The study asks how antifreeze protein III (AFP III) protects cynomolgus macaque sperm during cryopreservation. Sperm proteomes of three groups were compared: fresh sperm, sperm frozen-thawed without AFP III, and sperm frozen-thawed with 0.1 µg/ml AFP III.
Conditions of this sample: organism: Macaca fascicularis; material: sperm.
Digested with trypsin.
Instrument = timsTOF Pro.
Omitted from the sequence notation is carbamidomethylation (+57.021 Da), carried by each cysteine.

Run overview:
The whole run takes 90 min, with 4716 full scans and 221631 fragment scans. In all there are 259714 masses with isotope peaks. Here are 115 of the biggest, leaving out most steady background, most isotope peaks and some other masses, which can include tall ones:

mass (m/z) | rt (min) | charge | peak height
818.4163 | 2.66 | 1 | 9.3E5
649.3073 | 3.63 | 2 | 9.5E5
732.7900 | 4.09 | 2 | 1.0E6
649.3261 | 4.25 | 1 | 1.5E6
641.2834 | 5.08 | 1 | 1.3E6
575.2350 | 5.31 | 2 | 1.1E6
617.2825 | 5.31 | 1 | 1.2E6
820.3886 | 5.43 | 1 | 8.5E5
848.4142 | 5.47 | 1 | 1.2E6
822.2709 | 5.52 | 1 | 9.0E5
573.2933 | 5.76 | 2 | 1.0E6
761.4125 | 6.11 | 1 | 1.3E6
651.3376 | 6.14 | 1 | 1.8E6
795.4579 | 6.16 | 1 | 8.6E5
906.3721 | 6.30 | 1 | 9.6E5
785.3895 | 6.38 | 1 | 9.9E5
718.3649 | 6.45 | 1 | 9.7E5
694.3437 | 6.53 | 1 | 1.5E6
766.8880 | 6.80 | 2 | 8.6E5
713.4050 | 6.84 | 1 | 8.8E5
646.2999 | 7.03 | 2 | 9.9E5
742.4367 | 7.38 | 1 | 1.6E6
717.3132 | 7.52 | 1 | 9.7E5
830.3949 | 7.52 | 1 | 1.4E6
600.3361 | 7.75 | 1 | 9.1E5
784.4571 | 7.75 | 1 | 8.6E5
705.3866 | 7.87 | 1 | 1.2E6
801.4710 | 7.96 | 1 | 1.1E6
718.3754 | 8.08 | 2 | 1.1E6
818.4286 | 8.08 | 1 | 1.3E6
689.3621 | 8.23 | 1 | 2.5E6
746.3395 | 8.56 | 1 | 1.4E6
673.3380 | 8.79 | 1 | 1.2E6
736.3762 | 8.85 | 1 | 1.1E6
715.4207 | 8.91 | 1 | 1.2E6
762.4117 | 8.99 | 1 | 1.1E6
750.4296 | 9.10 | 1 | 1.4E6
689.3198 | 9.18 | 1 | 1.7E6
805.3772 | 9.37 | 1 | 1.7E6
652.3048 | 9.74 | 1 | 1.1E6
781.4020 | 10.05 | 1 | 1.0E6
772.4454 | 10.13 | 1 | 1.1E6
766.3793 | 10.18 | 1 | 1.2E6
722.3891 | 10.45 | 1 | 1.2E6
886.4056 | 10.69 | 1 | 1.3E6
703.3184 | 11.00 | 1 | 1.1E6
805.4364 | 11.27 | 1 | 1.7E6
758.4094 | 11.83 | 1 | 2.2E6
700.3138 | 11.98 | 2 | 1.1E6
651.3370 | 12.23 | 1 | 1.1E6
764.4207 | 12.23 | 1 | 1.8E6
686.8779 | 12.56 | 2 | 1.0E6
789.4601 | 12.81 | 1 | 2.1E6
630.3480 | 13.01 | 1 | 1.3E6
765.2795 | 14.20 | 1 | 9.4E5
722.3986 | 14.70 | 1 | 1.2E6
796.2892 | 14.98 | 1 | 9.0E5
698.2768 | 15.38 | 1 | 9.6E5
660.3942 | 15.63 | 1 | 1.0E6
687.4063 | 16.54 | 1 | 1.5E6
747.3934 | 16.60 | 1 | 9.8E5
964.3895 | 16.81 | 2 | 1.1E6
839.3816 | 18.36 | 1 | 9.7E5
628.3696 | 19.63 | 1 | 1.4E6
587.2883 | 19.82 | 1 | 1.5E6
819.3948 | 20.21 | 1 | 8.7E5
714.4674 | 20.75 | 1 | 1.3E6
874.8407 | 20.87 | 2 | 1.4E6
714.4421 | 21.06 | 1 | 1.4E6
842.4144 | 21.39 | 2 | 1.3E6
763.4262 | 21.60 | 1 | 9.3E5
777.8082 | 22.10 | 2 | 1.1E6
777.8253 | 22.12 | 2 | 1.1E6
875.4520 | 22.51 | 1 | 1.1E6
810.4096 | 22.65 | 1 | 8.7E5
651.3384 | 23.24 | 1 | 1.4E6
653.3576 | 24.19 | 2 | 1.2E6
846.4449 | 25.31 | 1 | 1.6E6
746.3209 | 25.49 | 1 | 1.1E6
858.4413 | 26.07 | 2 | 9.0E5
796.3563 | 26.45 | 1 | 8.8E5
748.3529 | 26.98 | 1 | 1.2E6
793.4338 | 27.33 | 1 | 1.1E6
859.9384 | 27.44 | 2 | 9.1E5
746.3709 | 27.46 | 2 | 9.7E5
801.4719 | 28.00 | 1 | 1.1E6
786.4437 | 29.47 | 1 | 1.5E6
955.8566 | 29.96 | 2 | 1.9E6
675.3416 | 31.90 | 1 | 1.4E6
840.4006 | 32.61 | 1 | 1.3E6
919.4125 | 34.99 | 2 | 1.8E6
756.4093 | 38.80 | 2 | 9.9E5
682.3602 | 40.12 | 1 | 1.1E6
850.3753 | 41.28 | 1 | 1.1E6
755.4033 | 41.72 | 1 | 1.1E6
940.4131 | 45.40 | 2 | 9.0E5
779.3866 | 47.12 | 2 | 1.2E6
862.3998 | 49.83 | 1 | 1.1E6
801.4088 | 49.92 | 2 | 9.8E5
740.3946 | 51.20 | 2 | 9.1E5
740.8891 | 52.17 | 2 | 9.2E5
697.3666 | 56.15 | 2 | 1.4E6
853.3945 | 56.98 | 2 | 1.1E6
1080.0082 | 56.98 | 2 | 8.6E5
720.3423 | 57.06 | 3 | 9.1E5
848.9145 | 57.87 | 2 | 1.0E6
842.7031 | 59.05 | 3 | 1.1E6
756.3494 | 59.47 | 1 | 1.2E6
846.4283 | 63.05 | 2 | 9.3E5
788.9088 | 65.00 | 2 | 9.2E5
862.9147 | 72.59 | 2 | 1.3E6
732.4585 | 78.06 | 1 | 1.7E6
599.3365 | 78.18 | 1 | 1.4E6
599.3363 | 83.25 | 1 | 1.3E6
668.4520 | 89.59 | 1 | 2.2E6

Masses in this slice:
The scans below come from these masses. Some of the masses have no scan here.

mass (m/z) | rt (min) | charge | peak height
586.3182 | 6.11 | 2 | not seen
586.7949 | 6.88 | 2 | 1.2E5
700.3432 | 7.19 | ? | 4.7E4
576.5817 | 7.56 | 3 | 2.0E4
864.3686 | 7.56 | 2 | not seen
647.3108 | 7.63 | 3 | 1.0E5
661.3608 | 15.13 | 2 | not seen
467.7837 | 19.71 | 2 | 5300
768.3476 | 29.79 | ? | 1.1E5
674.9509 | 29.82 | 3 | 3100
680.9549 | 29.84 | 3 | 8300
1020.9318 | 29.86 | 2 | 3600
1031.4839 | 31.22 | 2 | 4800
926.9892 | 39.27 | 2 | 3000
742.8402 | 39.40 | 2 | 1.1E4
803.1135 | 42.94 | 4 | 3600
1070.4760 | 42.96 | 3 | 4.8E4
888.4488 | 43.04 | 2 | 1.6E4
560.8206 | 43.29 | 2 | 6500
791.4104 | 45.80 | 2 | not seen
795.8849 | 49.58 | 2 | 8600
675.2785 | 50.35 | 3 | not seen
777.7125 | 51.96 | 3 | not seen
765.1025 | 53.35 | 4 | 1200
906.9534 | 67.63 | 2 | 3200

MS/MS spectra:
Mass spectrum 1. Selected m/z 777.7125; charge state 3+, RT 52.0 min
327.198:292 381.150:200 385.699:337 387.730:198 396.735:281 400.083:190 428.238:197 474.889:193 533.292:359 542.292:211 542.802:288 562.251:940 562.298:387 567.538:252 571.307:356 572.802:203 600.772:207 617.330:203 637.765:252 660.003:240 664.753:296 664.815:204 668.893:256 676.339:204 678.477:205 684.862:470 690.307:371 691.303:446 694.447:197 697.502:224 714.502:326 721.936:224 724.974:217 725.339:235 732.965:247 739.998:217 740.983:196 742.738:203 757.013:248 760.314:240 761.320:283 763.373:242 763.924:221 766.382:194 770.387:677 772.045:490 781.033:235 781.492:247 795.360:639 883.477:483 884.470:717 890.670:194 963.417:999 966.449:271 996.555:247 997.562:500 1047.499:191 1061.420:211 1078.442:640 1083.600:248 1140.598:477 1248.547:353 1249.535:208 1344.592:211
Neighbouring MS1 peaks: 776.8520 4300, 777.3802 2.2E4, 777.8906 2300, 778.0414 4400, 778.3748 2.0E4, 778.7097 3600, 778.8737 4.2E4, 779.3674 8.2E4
Fragment annotation: y5 562.251, y6 +Q 690.307, y8 +WS 963.417, y9 +D 1078.442, y11 +GL 1248.547, b7 770.387, b7²⁺ 385.699, b8 +L 883.477, b9 +L 996.555, b10 +S 1083.600, b10²⁺ 542.292, b11 +G 1140.598, b13²⁺ +LD 684.862, y7-NH3 760.314, y9-NH3 1061.420, b10-H2O²⁺ 533.292, b11-NH3²⁺ 562.298, b13-NH3²⁺ 676.339, parent-NH3³⁺ 772.045
Assignment: VRPGTVCLLSGLDWSQENSGR (highly likely, 90%)

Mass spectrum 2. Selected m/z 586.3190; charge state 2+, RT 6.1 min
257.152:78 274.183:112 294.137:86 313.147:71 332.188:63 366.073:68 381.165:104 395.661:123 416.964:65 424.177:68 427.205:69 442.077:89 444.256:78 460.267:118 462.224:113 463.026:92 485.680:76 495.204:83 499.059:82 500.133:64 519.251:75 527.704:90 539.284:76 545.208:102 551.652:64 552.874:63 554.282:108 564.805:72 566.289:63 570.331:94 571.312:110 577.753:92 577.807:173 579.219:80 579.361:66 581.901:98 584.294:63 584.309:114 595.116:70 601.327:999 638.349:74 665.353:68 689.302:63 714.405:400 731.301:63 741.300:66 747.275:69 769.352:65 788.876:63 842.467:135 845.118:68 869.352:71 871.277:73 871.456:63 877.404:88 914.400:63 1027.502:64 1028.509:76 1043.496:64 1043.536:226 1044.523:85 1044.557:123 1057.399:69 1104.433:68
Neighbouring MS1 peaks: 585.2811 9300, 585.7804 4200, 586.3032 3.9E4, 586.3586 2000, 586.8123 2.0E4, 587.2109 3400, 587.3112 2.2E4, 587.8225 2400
Fragment annotation: y2 +VR 274.183, y5 +PTE 601.327, y6 +I 714.405, y7 +Q 842.467, y9 +SN 1043.536, b5 571.312, y5-NH3 584.294, b3-NH3 313.147, b5-NH3 554.282, parent-NH3²⁺ 577.807
Assignment: KSNQIPTEVR (almost certain, 99%)

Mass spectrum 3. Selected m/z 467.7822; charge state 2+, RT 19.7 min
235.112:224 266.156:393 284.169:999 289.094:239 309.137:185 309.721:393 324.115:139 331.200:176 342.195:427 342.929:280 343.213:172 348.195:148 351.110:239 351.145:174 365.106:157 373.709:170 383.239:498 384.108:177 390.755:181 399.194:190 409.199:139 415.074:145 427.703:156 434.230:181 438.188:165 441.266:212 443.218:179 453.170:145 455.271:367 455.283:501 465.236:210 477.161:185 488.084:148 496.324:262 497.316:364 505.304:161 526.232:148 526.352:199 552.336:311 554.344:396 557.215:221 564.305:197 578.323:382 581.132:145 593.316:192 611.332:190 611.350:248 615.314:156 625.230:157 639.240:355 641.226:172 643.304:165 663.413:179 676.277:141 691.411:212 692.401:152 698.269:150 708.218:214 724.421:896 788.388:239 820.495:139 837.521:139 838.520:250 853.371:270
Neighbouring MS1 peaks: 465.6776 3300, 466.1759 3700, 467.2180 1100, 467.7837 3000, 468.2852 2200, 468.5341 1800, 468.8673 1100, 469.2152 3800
Fragment annotation: y2 +HK 284.169, y3 +V 383.239, y4 +L 496.324, y5 +D 611.350, y7 +II 837.521, b5 552.336, y7-NH3 820.495
Assignment: PIIDLVHK (almost certain, 99%)

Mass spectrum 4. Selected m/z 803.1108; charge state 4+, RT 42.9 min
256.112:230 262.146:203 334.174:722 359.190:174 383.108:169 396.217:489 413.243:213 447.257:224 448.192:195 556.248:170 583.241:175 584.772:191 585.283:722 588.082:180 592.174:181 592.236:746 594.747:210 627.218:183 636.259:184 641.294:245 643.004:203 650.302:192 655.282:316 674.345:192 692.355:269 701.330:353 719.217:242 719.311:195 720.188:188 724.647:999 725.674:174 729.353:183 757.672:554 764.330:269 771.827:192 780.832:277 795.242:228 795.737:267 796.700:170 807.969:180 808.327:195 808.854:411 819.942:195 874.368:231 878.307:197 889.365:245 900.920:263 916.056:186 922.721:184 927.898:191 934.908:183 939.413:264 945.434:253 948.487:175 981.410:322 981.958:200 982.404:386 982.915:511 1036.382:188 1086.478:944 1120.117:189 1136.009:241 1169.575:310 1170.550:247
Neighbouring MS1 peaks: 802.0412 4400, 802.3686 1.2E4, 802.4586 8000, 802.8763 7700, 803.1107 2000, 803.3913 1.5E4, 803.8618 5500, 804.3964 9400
Fragment annotation: y11 1169.575, y11²⁺ 585.283, y15²⁺ 808.854, y18²⁺ +GQC 981.410, y20²⁺ +PL 1086.478, y20³⁺ 724.647, y21²⁺ +V 1136.009, y21³⁺ 757.672, b3 +GYI 334.174, b4 +L 447.257, b7 +SGT 692.355, b9 +SC 939.413, y12-NH3²⁺ 641.294, y14-NH3²⁺ 771.827, b7-H2O 674.345, int LSGT 359.190, int PLGQC 556.248
Assignment: GYILSGTSCVPLGQCGCTEPAGSYHPVGER (highly likely, 90%)

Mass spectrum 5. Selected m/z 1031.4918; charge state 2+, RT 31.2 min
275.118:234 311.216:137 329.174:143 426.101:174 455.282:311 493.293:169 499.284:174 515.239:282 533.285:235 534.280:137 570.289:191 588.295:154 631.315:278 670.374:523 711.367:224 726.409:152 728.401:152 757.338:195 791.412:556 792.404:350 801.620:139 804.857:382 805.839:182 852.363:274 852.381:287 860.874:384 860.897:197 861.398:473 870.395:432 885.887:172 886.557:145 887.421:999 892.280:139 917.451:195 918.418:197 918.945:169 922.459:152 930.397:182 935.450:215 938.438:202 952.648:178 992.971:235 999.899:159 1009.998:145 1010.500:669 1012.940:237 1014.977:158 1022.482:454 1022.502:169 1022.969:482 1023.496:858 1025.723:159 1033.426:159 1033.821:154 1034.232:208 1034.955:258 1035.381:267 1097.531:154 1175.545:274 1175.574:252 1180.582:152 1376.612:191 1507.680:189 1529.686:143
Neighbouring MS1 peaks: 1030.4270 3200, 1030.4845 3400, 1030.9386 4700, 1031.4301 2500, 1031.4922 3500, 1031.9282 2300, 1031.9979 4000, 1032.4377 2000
Fragment annotation: nothing assigned
Assignment: unidentified

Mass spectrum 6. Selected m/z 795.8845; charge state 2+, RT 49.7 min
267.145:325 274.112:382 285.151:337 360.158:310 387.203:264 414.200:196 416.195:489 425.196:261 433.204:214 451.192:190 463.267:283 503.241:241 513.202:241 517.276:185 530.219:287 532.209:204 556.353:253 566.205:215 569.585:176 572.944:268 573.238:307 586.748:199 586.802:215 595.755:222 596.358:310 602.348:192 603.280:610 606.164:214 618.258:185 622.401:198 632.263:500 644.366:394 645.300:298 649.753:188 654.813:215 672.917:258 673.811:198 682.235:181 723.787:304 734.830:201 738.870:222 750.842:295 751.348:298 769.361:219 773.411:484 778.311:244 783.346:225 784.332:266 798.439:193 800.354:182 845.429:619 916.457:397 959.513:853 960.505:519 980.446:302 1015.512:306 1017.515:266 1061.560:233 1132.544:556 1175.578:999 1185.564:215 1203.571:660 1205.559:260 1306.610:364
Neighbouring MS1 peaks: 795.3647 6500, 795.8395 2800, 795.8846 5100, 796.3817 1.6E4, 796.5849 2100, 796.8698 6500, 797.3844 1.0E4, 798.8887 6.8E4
Fragment annotation: y5 644.366, y6 +E 773.411, y8 +SV 959.513, y10 +DT 1175.578, y11 +M 1306.610, b3 +GNL 285.151, b4 +M 416.195, b6 +DT 632.263, y11-NH3²⁺ 645.300, b3-H2O 267.145, b5-H2O 513.202, b8-H2O 800.354, int LMD 360.158
Assignment: GNLMDTSVEQDLIR (highly likely, 90%)

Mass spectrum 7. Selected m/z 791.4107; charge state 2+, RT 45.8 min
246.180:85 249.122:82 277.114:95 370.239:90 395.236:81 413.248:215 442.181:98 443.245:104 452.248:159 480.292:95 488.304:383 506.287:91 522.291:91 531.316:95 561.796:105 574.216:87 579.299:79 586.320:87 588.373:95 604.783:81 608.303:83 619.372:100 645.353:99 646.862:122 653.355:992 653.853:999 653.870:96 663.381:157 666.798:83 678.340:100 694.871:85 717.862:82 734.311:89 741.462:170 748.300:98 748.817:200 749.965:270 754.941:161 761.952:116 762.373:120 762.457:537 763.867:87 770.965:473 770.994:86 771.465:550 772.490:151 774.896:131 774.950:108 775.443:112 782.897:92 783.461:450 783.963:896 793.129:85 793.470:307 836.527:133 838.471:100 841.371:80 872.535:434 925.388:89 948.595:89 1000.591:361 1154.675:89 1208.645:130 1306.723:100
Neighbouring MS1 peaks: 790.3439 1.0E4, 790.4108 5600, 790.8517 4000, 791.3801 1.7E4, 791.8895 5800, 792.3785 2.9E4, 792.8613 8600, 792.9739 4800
Fragment annotation: nothing assigned
Assignment: no confident match

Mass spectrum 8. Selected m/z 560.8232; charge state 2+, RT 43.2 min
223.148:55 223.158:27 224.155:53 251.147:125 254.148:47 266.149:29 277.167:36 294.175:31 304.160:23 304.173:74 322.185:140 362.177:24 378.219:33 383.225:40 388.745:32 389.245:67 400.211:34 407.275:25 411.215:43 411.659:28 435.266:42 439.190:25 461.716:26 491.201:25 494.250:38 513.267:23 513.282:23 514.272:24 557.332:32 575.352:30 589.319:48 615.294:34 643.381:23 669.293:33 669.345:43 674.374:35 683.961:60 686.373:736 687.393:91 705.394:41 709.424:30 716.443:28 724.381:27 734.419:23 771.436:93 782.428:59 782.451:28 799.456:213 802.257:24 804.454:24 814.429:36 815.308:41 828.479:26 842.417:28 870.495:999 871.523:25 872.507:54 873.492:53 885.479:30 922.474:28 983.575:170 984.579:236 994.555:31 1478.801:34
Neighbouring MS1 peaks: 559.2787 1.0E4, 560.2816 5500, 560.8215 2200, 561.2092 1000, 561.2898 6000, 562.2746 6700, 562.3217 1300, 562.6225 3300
Fragment annotation: y3 +ITR 389.245, y5 +AE 589.319, y6 +P 686.373, y7 +I 799.456, y8 +A 870.495, y9 +L 983.575, b2 +HL 251.147, b3 +A 322.185, b4 +I 435.266, y6-NH3 669.345, y7-NH3 782.428, b3-H2O 304.173, int IPAE 411.215
Assignment: HLAIPAEITR (almost certain, 99%)

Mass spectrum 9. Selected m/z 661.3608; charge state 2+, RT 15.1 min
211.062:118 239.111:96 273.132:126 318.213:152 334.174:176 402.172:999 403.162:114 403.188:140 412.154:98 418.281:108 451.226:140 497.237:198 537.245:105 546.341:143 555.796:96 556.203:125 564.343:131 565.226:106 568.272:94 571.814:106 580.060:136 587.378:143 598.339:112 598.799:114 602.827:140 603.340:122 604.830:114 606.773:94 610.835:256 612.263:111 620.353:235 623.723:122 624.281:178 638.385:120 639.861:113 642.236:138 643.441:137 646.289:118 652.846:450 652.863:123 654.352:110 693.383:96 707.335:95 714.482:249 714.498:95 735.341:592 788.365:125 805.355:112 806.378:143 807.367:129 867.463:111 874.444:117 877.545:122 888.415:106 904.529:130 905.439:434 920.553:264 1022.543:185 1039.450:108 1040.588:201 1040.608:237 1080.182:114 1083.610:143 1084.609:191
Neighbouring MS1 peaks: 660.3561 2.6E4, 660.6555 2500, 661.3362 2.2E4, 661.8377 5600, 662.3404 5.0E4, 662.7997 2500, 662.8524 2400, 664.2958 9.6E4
Fragment annotation: y2 +K[+43.0058]K 318.213, y5 +AVV 587.378, y8 +YAV 920.553, y9 +Y 1083.610, y10²⁺ +H 610.835, b2 +TH 239.111, b3 +Y 402.172, b4 +Y 565.226, b6 +AV 735.341, b7 +A 806.378, b8 +V 905.439, b7-H2O 788.365, parent-NH3²⁺ 652.846, int YAV 334.174, int YYAV 497.237, y9+i 1084.609
Assignment: THYYAVAVVK[+43.0058]K (more likely than not, 65%); THYYAVAVVKK[+43.0058] (less likely, 25%)

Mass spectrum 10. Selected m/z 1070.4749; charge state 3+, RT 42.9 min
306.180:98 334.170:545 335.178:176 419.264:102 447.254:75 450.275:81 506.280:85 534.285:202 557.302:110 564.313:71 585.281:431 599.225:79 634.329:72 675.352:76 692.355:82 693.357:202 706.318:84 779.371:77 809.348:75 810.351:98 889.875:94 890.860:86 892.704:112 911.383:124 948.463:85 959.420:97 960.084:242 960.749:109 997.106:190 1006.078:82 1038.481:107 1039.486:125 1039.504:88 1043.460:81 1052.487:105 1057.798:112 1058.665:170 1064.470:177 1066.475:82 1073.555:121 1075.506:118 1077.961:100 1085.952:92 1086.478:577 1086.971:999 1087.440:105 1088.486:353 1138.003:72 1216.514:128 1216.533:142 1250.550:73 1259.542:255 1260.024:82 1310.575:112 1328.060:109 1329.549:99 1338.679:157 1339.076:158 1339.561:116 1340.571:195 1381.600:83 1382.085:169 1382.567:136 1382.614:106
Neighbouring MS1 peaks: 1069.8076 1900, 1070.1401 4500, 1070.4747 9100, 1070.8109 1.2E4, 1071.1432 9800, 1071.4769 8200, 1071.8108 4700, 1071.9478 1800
The same neutral mass as scan 4, in a different charge state and at about the same time. The peaks in common include scan 4's b3, b4, b7, y11²⁺ and y20²⁺.
Fragment annotation: y5 557.302, y11²⁺ 585.281, y20²⁺ 1086.478, y23²⁺ +SCV 1259.542, y26²⁺ +SGT 1382.085, y27³⁺ +L 959.420, b3 +GYI 334.170, b4 +L 447.254, b5 +S 534.285, b7 +GT 692.355, b8 +S 779.371, b10 +CV 1038.481, y13-NH3 1382.614, y20-NH3²⁺ 1077.961, y23-H2O²⁺ 1250.550, y25-H2O²⁺ 1329.549, a3 306.180, a4 419.264, parent-H2O³⁺ 1064.470, b10+i 1039.486, y20²⁺+i 1086.971
Assignment: GYILSGTSCVPLGQCGCTEPAGSYHPVGER (about even, 60%); anything else (about even, 40%)

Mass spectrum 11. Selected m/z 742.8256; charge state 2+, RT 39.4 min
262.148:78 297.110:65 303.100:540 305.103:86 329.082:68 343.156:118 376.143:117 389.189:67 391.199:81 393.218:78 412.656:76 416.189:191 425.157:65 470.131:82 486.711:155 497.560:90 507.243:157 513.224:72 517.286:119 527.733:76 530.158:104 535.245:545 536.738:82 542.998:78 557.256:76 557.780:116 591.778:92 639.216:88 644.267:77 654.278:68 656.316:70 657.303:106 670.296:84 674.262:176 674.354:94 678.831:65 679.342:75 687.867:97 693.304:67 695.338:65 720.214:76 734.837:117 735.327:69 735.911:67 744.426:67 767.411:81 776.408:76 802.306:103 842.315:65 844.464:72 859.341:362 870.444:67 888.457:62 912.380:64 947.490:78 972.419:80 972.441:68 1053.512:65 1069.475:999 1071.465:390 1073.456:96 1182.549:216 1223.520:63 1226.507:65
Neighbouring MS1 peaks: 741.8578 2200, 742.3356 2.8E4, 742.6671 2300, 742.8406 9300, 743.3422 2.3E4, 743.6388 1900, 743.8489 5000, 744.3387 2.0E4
Fragment annotation: y2 +SR 262.148, y5 +CHD 674.262, y6 +Q 802.306, y7 +G 859.341, y8 +L 972.441, y8²⁺ 486.711, y9 +P 1069.475, y9²⁺ 535.245, y10 +L 1182.549, y10²⁺ 591.778, y11²⁺ +E 656.316, b2 +[+42.0106]-ME 303.100, b3 +L 416.189, b4 +P 513.224, b10 1223.520, y7-NH3 842.315, int PLGQCH 693.304
Assignment: [+42.0106]-MELPLGQCHDSR (almost certain, 99%)

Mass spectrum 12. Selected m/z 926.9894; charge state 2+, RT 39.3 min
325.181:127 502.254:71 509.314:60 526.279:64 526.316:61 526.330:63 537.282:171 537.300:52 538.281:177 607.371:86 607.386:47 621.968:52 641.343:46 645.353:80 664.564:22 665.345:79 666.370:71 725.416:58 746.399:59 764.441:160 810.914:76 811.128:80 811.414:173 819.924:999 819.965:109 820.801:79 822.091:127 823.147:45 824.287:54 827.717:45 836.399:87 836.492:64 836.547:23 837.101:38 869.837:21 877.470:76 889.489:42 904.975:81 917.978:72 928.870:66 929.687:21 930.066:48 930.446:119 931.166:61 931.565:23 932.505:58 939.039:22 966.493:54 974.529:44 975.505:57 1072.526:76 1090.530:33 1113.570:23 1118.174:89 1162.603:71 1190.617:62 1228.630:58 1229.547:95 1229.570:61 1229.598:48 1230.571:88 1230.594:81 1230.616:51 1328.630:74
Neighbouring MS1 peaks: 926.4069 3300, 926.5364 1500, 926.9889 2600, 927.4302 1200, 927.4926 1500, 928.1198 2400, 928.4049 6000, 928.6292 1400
Fragment annotation: y4 537.282, y6 +VK 764.441, y8 +SD 966.493, y9 +F 1113.570, y10 +D 1228.630, y14²⁺ 819.924, b5 526.330, b9 974.529, y14-H2O²⁺ 810.914, y14-NH3²⁺ 811.414, b6-H2O 607.386, parent-H2O²⁺ 917.978, int PTLVD 526.279
Assignment: TIPTLVDFSDVKPQHR (almost certain, 99%)

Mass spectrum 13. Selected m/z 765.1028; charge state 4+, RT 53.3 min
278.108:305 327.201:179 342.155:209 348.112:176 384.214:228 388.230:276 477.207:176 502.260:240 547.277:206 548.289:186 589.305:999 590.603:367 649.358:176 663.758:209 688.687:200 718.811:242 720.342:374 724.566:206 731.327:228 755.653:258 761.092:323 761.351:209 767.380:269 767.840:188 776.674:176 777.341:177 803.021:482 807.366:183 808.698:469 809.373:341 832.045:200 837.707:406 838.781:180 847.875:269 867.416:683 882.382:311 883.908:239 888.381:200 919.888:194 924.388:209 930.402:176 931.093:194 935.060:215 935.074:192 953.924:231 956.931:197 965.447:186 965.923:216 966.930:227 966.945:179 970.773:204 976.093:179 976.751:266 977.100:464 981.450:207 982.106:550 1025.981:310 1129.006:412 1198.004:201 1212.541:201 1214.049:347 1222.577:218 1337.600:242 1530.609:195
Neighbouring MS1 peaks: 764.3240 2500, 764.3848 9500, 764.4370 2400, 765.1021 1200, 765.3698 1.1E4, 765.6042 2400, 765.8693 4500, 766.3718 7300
Fragment annotation: y5 589.305, y6 +M 720.342, y7 +F 867.416, y8 +N 981.450, y20²⁺ 1212.541, y20³⁺ 808.698, y21³⁺ +S 837.707, y22²⁺ +Y 1337.600, y25³⁺ +GVN 982.106, b5 547.277, b16²⁺ 883.908, b17²⁺ +Y 965.447, b17-NH3²⁺ 956.931, int GHF 342.155
Assignment: LGVNYSPAVHRPCAEDYFNFMGHFTK (highly likely, 90%)

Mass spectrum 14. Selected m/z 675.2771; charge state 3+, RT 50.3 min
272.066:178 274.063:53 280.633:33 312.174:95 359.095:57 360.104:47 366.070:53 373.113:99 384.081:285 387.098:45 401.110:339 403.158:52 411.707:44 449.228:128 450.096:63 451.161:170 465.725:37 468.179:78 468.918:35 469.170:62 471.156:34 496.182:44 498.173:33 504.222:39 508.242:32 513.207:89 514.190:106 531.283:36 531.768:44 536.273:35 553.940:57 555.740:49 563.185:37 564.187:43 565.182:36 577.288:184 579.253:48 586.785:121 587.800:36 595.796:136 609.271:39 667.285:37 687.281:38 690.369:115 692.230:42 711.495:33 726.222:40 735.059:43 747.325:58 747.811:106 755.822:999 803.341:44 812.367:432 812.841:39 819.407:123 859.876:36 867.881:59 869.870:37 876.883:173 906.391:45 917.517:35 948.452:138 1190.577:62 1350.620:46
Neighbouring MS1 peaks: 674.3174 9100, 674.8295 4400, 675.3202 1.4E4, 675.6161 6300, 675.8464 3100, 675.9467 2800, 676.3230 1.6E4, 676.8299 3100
Fragment annotation: y2 +HR 312.174, y3 +H 449.228, y4 +Q 577.288, y5 +L 690.369, y6 +E 819.407, y7 +E 948.452, y9 +EL 1190.577, y9²⁺ 595.796, y10 +C 1350.620, y11²⁺ +C 755.822, y12²⁺ +L 812.367, y13²⁺ +E 876.883, b2 +CQ[-17.0265] 272.066, b3 +E 401.110, b4 +L 514.190, y4-NH3²⁺ 280.633, y7-H2O²⁺ 465.725, y9-H2O²⁺ 586.785, y10-NH3²⁺ 667.285, y13-H2O²⁺ 867.881, b3-NH3 384.081, b4-H2O 496.182, a3 373.113, int ELC 403.158, int ELQH 508.242, int ELCC 563.185
Assignment: CQ[-17.0265]ELCCELEELQHHR (highly likely, 90%)

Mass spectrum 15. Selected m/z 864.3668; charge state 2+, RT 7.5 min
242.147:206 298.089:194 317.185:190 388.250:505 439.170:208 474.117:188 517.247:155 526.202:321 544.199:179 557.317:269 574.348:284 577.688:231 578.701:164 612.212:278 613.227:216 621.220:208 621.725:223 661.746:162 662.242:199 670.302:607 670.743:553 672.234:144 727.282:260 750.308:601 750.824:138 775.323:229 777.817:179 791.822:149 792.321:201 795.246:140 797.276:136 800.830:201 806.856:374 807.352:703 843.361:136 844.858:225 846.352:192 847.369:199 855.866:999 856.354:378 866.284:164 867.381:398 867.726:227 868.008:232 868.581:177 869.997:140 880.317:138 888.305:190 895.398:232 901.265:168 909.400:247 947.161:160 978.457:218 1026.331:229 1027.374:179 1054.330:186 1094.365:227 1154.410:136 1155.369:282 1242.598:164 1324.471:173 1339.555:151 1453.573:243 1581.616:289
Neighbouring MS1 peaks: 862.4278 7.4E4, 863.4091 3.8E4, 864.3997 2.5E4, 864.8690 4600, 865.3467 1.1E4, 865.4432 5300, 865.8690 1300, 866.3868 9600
Fragment annotation: y3 +IQK 388.250, y5 +SV 574.348, y8 +CDE 978.457, y11²⁺ +HSH 670.302, y13²⁺ +LC 806.856, b4 526.202, b5 +S 613.227, b6 +H 750.308, b9 +CDE 1154.410, b9²⁺ 577.688, b10²⁺ +S 621.220, b11²⁺ +V 670.743, b12 +I 1453.573, b12²⁺ 727.282, b13 +Q 1581.616, y5-NH3 557.317, b10-H2O²⁺ 612.212, b11-H2O²⁺ 661.746, parent-NH3²⁺ 855.866, b10²⁺+i 621.725, b11-H2O²⁺+i 662.242, y13²⁺+i 807.352
Assignment: DLCHSHCDESVIQK (almost certain, 99%)

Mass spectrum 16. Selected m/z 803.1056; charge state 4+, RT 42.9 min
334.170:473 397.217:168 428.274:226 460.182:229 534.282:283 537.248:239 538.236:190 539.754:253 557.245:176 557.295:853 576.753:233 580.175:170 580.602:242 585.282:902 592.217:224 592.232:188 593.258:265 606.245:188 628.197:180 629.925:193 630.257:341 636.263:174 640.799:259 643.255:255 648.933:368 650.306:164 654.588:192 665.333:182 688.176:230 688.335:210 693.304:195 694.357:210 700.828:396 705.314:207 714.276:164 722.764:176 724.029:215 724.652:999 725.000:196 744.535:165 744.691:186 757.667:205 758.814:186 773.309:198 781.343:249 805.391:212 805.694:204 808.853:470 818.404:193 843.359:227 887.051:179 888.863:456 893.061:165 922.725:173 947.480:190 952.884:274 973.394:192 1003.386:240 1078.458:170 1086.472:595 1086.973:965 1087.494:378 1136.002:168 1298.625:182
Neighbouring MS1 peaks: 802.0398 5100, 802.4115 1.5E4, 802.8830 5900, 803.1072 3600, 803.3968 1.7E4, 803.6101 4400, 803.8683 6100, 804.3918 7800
The same precursor as scan 4 and at about the same time. Shared peaks include scan 4's b3, y11²⁺, y15²⁺, y20²⁺, y20³⁺, y21²⁺ and y21³⁺.
Fragment annotation: y5 557.295, y6 +H 694.357, y11²⁺ 585.282, y12 +E 1298.625, y15²⁺ +GCT 808.853, y16²⁺ +C 888.863, y17²⁺ +Q 952.884, y20²⁺ +PLG 1086.472, y20³⁺ 724.652, y21²⁺ +V 1136.002, y21³⁺ 757.667, b3 +GYI 334.170, b5 +LS 534.282, y12-H2O²⁺ 640.799, y20²⁺+i 1086.973
Assignment: GYILSGTSCVPLGQCGCTEPAGSYHPVGER (highly likely, 90%)

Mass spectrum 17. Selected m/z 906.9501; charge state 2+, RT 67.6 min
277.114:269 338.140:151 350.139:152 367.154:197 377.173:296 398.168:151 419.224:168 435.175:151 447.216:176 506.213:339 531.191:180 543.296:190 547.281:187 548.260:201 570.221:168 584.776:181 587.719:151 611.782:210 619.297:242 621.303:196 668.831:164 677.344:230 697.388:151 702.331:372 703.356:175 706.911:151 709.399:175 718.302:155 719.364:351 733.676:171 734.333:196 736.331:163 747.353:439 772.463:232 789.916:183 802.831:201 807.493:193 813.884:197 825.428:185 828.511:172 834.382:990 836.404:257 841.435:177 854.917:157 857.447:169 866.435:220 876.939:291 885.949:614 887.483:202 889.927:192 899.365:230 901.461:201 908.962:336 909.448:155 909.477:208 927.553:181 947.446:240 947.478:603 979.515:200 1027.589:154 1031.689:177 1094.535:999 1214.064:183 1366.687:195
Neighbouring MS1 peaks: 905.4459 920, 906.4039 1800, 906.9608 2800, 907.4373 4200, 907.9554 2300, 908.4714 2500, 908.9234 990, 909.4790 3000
Fragment annotation: y3 +SDR 377.173, y4 +E 506.213, y5 +I 619.297, y6 +Q 747.353, y7 +S 834.382, y8 +L 947.478, y9 +F 1094.535, y11 +TK[+43.0058] 1366.687, b4 447.216, b5 +T 548.260, b6 +K[+43.0058] 719.364, b7 +F 866.435, b8 +L 979.515, b6-NH3 702.331, a4 419.224
Assignment: GIFETK[+43.0058]FLSQIESDR (highly likely, 90%)

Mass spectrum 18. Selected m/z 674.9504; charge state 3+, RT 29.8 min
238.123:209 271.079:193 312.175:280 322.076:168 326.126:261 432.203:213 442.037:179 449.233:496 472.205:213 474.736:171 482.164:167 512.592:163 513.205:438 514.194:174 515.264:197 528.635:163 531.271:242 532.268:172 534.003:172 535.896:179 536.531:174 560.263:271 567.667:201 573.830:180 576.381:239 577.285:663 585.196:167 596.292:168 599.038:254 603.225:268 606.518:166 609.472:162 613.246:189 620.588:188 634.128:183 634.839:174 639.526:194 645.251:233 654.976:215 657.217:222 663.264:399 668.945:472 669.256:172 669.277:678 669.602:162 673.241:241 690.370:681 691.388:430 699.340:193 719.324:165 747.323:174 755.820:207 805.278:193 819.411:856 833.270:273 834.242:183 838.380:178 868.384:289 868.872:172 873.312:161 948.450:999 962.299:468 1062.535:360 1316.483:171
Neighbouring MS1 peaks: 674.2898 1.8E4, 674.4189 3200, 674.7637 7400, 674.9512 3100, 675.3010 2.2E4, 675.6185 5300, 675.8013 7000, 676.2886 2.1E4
Against scan 14, the neutral mass is about 0.98 Da lighter. The peaks in common include scan 14's y2, y3, y4, y5, y6, y7 and y11²⁺. Shifted by that mass: that scan's b4 to 513.205.
Fragment annotation: y2 +HR 312.175, y3 +H 449.233, y4 +Q 577.285, y5 +L 690.370, y6 +E 819.411, y7 +E 948.450, y7²⁺ 474.736, y8²⁺ +L 531.271, y11²⁺ +CCE 755.820, b4 513.205, b5 +C 673.241, b6 +C 833.270, b7 +E 962.299, y3-NH3 432.203, y4-NH3 560.263, y11-NH3²⁺ 747.323, b2-H2O 271.079, parent-H2O³⁺ 668.945, parent-NH3³⁺ 669.277
Assignment: CQE[-18.0106]LCCELEELQHHR (more likely than not, 75%); anything else (less likely, 25%)

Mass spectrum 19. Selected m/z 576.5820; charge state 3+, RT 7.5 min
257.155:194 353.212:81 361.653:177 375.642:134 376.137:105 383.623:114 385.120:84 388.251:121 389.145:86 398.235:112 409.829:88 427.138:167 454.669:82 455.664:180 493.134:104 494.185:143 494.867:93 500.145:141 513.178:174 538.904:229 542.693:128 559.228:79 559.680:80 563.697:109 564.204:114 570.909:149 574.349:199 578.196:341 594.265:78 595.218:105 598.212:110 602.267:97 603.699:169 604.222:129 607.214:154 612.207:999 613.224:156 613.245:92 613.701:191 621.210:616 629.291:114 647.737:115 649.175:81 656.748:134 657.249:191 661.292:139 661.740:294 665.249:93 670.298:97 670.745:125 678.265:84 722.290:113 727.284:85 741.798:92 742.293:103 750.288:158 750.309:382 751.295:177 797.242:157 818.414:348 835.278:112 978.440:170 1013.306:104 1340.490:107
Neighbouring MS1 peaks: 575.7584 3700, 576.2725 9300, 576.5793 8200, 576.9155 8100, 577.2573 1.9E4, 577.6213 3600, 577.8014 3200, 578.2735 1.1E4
The same neutral mass as scan 15, at another charge and at about the same time. Recurring here: scan 15's b5, b10²⁺, b11²⁺, b12²⁺, y3, y5, y8 and y11²⁺.
Fragment annotation: y3 +IQK 388.251, y5 +SV 574.349, y7 +DE 818.414, y8 +C 978.440, y11²⁺ +HSH 670.298, y12²⁺ +C 750.309, b3 +DLC 389.145, b5 +HS 613.224, b6 +H 750.288, b6²⁺ 375.642, b7²⁺ +C 455.664, b8²⁺ +D 513.178, b10²⁺ +ES 621.210, b11 +V 1340.490, b11²⁺ 670.745, b12²⁺ +I 727.284, y2-H2O 257.155, y11-H2O²⁺ 661.292, y12-NH3²⁺ 741.798, b5-H2O 595.218, b10-H2O²⁺ 612.207, b11-H2O²⁺ 661.740, a6 722.290, parent-NH3³⁺ 570.909, y12-NH3²⁺+i 742.293
Assignment: DLCHSHCDESVIQK (almost certain, 99%)

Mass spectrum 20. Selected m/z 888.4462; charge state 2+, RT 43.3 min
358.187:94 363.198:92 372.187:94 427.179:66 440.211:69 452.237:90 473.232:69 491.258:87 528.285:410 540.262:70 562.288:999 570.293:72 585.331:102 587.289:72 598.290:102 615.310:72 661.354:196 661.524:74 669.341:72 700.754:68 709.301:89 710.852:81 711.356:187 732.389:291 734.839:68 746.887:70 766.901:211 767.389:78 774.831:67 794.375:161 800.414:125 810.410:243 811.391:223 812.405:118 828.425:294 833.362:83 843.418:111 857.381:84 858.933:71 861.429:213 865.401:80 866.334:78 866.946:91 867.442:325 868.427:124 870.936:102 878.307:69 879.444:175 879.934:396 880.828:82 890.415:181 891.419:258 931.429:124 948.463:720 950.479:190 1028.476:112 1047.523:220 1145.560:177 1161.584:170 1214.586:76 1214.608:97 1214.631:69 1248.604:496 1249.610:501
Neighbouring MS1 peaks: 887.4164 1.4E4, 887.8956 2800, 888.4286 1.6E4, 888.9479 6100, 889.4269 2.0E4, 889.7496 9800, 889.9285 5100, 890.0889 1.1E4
Fragment annotation: y3 +STR 363.198, y4 +Q 491.258, y5 +A 562.288, y6 +V 661.354, y7 +A 732.389, y8 +E 861.429, y9 +S 948.463, y10 +V 1047.523, y11 +N 1161.584, y12 +S 1248.604, y14²⁺ +LK[+43.0058] 766.901, b4 528.285, b5 +S 615.310, b7 +NV 828.425, b11 1214.608, y4-H2O 473.232, y8-H2O 843.418, y9-NH3 931.429, b5-NH3 598.290, b6-H2O 711.356, b7-H2O 810.410, b7-NH3 811.391, parent-H2O²⁺ 879.444, parent-NH3²⁺ 879.934, y12+i 1249.610
Assignment: GWLK[+43.0058]SNVSEAVAQSTR (highly likely, 90%)

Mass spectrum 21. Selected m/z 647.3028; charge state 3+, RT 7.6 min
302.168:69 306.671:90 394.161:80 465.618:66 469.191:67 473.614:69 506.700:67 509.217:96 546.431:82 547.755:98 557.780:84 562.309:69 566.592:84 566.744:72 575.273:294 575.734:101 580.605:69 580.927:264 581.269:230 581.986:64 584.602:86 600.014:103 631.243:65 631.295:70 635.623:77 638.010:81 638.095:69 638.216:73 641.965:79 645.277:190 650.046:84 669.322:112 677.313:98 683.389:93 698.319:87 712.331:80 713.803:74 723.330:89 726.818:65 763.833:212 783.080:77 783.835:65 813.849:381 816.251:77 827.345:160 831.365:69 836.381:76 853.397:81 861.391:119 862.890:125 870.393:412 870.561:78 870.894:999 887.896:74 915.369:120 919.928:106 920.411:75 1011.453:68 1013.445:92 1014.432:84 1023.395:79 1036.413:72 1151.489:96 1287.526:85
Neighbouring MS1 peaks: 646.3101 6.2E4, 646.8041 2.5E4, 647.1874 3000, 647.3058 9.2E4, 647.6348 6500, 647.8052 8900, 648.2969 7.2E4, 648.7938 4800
Fragment annotation: y6 575.273, y7 +H 712.331, y8 +D 827.345, y9 +W 1013.445, y14²⁺ 813.849, y15²⁺ +L 870.393, y16²⁺ +V 919.928, y10-H2O²⁺ 566.744, y15-H2O²⁺ 861.391
Assignment: TVLTTHHHWDHAGGNEK (highly likely, 90%)

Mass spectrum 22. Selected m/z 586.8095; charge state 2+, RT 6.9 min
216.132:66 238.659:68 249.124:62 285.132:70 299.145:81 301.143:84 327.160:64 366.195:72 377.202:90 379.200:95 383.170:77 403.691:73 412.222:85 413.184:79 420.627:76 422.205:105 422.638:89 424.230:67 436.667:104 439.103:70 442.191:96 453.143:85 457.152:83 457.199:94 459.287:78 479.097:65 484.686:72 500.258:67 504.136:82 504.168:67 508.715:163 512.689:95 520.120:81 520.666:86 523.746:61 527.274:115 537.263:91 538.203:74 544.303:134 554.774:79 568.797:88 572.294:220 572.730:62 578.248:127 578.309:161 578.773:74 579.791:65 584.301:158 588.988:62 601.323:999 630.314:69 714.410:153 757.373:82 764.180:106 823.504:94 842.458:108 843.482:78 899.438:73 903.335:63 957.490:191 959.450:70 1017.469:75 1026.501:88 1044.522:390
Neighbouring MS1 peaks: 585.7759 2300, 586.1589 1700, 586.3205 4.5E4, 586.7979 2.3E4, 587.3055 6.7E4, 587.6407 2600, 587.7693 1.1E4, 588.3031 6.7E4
Compared with scan 2, the neutral mass is about 0.98 Da heavier. Recurring here: scan 2's y5, y6 and y7. Moved by the same mass: that scan's b5 to 572.294, y9 to 1044.522.
Fragment annotation: y5 601.323, y6 +I 714.410, y7 +Q 842.458, y8 +N[+0.9840] 957.490, y9 +S 1044.522, b2 +KS 216.132, b5 +N[+0.9840]QI 572.294, b8 +PTE 899.438, y5-NH3 584.301, y9-H2O 1026.501, b4-NH3 442.191, a5 544.303
Assignment: KSN[+0.9840]QIPTEVR (highly likely, 90%); KSNQ[+0.9840]IPTEVR (less likely, 5%)

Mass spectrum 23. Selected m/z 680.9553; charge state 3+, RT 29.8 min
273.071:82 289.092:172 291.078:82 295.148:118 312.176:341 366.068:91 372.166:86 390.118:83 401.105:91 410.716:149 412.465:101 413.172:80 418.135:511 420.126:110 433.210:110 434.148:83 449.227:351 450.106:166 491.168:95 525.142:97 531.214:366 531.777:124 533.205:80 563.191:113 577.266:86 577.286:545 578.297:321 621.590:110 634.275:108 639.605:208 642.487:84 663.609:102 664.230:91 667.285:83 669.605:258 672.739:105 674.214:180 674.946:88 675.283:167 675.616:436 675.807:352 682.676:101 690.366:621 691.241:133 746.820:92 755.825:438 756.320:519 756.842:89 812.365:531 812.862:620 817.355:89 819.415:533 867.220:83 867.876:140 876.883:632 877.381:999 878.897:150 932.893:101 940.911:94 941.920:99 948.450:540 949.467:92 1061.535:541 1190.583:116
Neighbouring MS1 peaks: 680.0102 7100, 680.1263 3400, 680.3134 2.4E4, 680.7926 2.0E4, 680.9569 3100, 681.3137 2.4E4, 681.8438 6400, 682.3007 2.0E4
Compared with scan 14, this peptide measures about 17.03 Da heavier. Recurring here: scan 14's y4, y5, y6, y7, y9, y11²⁺, y12²⁺ and y13²⁺. Shifted by that mass: scan 14's b3 to 418.135, b4 to 531.214.
Fragment annotation: y2 +HR 312.176, y3 +H 449.227, y4 +Q 577.286, y5 +L 690.366, y6 +E 819.415, y7 +E 948.450, y8 +L 1061.535, y9 +E 1190.583, y10²⁺ +C 675.807, y11²⁺ +C 755.825, y12²⁺ +L 812.365, y13²⁺ +E 876.883, y14²⁺ +Q 940.911, b2 +CQ 289.092, b3 +E 418.135, b4 +L 531.214, b5 +C 691.241, y2-NH3 295.148, y10-NH3²⁺ 667.285, y11-H2O²⁺ 746.820, y13-H2O²⁺ 867.876, b3-NH3 401.105, b5-NH3 674.214, parent-H2O³⁺ 674.946, parent-NH3³⁺ 675.283, int LCC 434.148, int CCE 450.106, int ELCC 563.191, y11²⁺+i 756.320, y12²⁺+i 812.862, y13²⁺+i 877.381
Assignment: CQELCCELEELQHHR (almost certain, 99%)

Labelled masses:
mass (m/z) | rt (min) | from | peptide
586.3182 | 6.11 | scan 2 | KSNQIPTEVR
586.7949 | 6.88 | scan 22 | KSN[+0.9840]QIPTEVR (site uncertain)
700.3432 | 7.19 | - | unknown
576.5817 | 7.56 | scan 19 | DLCHSHCDESVIQK
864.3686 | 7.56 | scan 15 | DLCHSHCDESVIQK
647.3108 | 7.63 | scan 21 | TVLTTHHHWDHAGGNEK
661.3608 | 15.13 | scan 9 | THYYAVAVVK[+43.0058]K (site uncertain)
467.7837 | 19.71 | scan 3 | PIIDLVHK
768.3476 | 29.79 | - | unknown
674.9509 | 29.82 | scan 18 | CQE[-18.0106]LCCELEELQHHR (uncertain)
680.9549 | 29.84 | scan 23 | CQELCCELEELQHHR
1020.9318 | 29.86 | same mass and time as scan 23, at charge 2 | CQELCCELEELQHHR
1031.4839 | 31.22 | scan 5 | unknown
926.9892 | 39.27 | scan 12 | TIPTLVDFSDVKPQHR
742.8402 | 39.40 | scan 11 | [+42.0106]-MELPLGQCHDSR
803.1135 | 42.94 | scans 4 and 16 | GYILSGTSCVPLGQCGCTEPAGSYHPVGER
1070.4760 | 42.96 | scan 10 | GYILSGTSCVPLGQCGCTEPAGSYHPVGER (uncertain)
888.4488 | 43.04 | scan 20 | GWLK[+43.0058]SNVSEAVAQSTR
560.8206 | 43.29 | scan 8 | HLAIPAEITR
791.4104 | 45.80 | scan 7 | unknown
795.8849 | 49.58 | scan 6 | GNLMDTSVEQDLIR
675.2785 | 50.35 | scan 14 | CQ[-17.0265]ELCCELEELQHHR
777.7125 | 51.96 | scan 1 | VRPGTVCLLSGLDWSQENSGR
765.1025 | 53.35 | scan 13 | LGVNYSPAVHRPCAEDYFNFMGHFTK
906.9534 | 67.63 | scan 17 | GIFETK[+43.0058]FLSQIESDR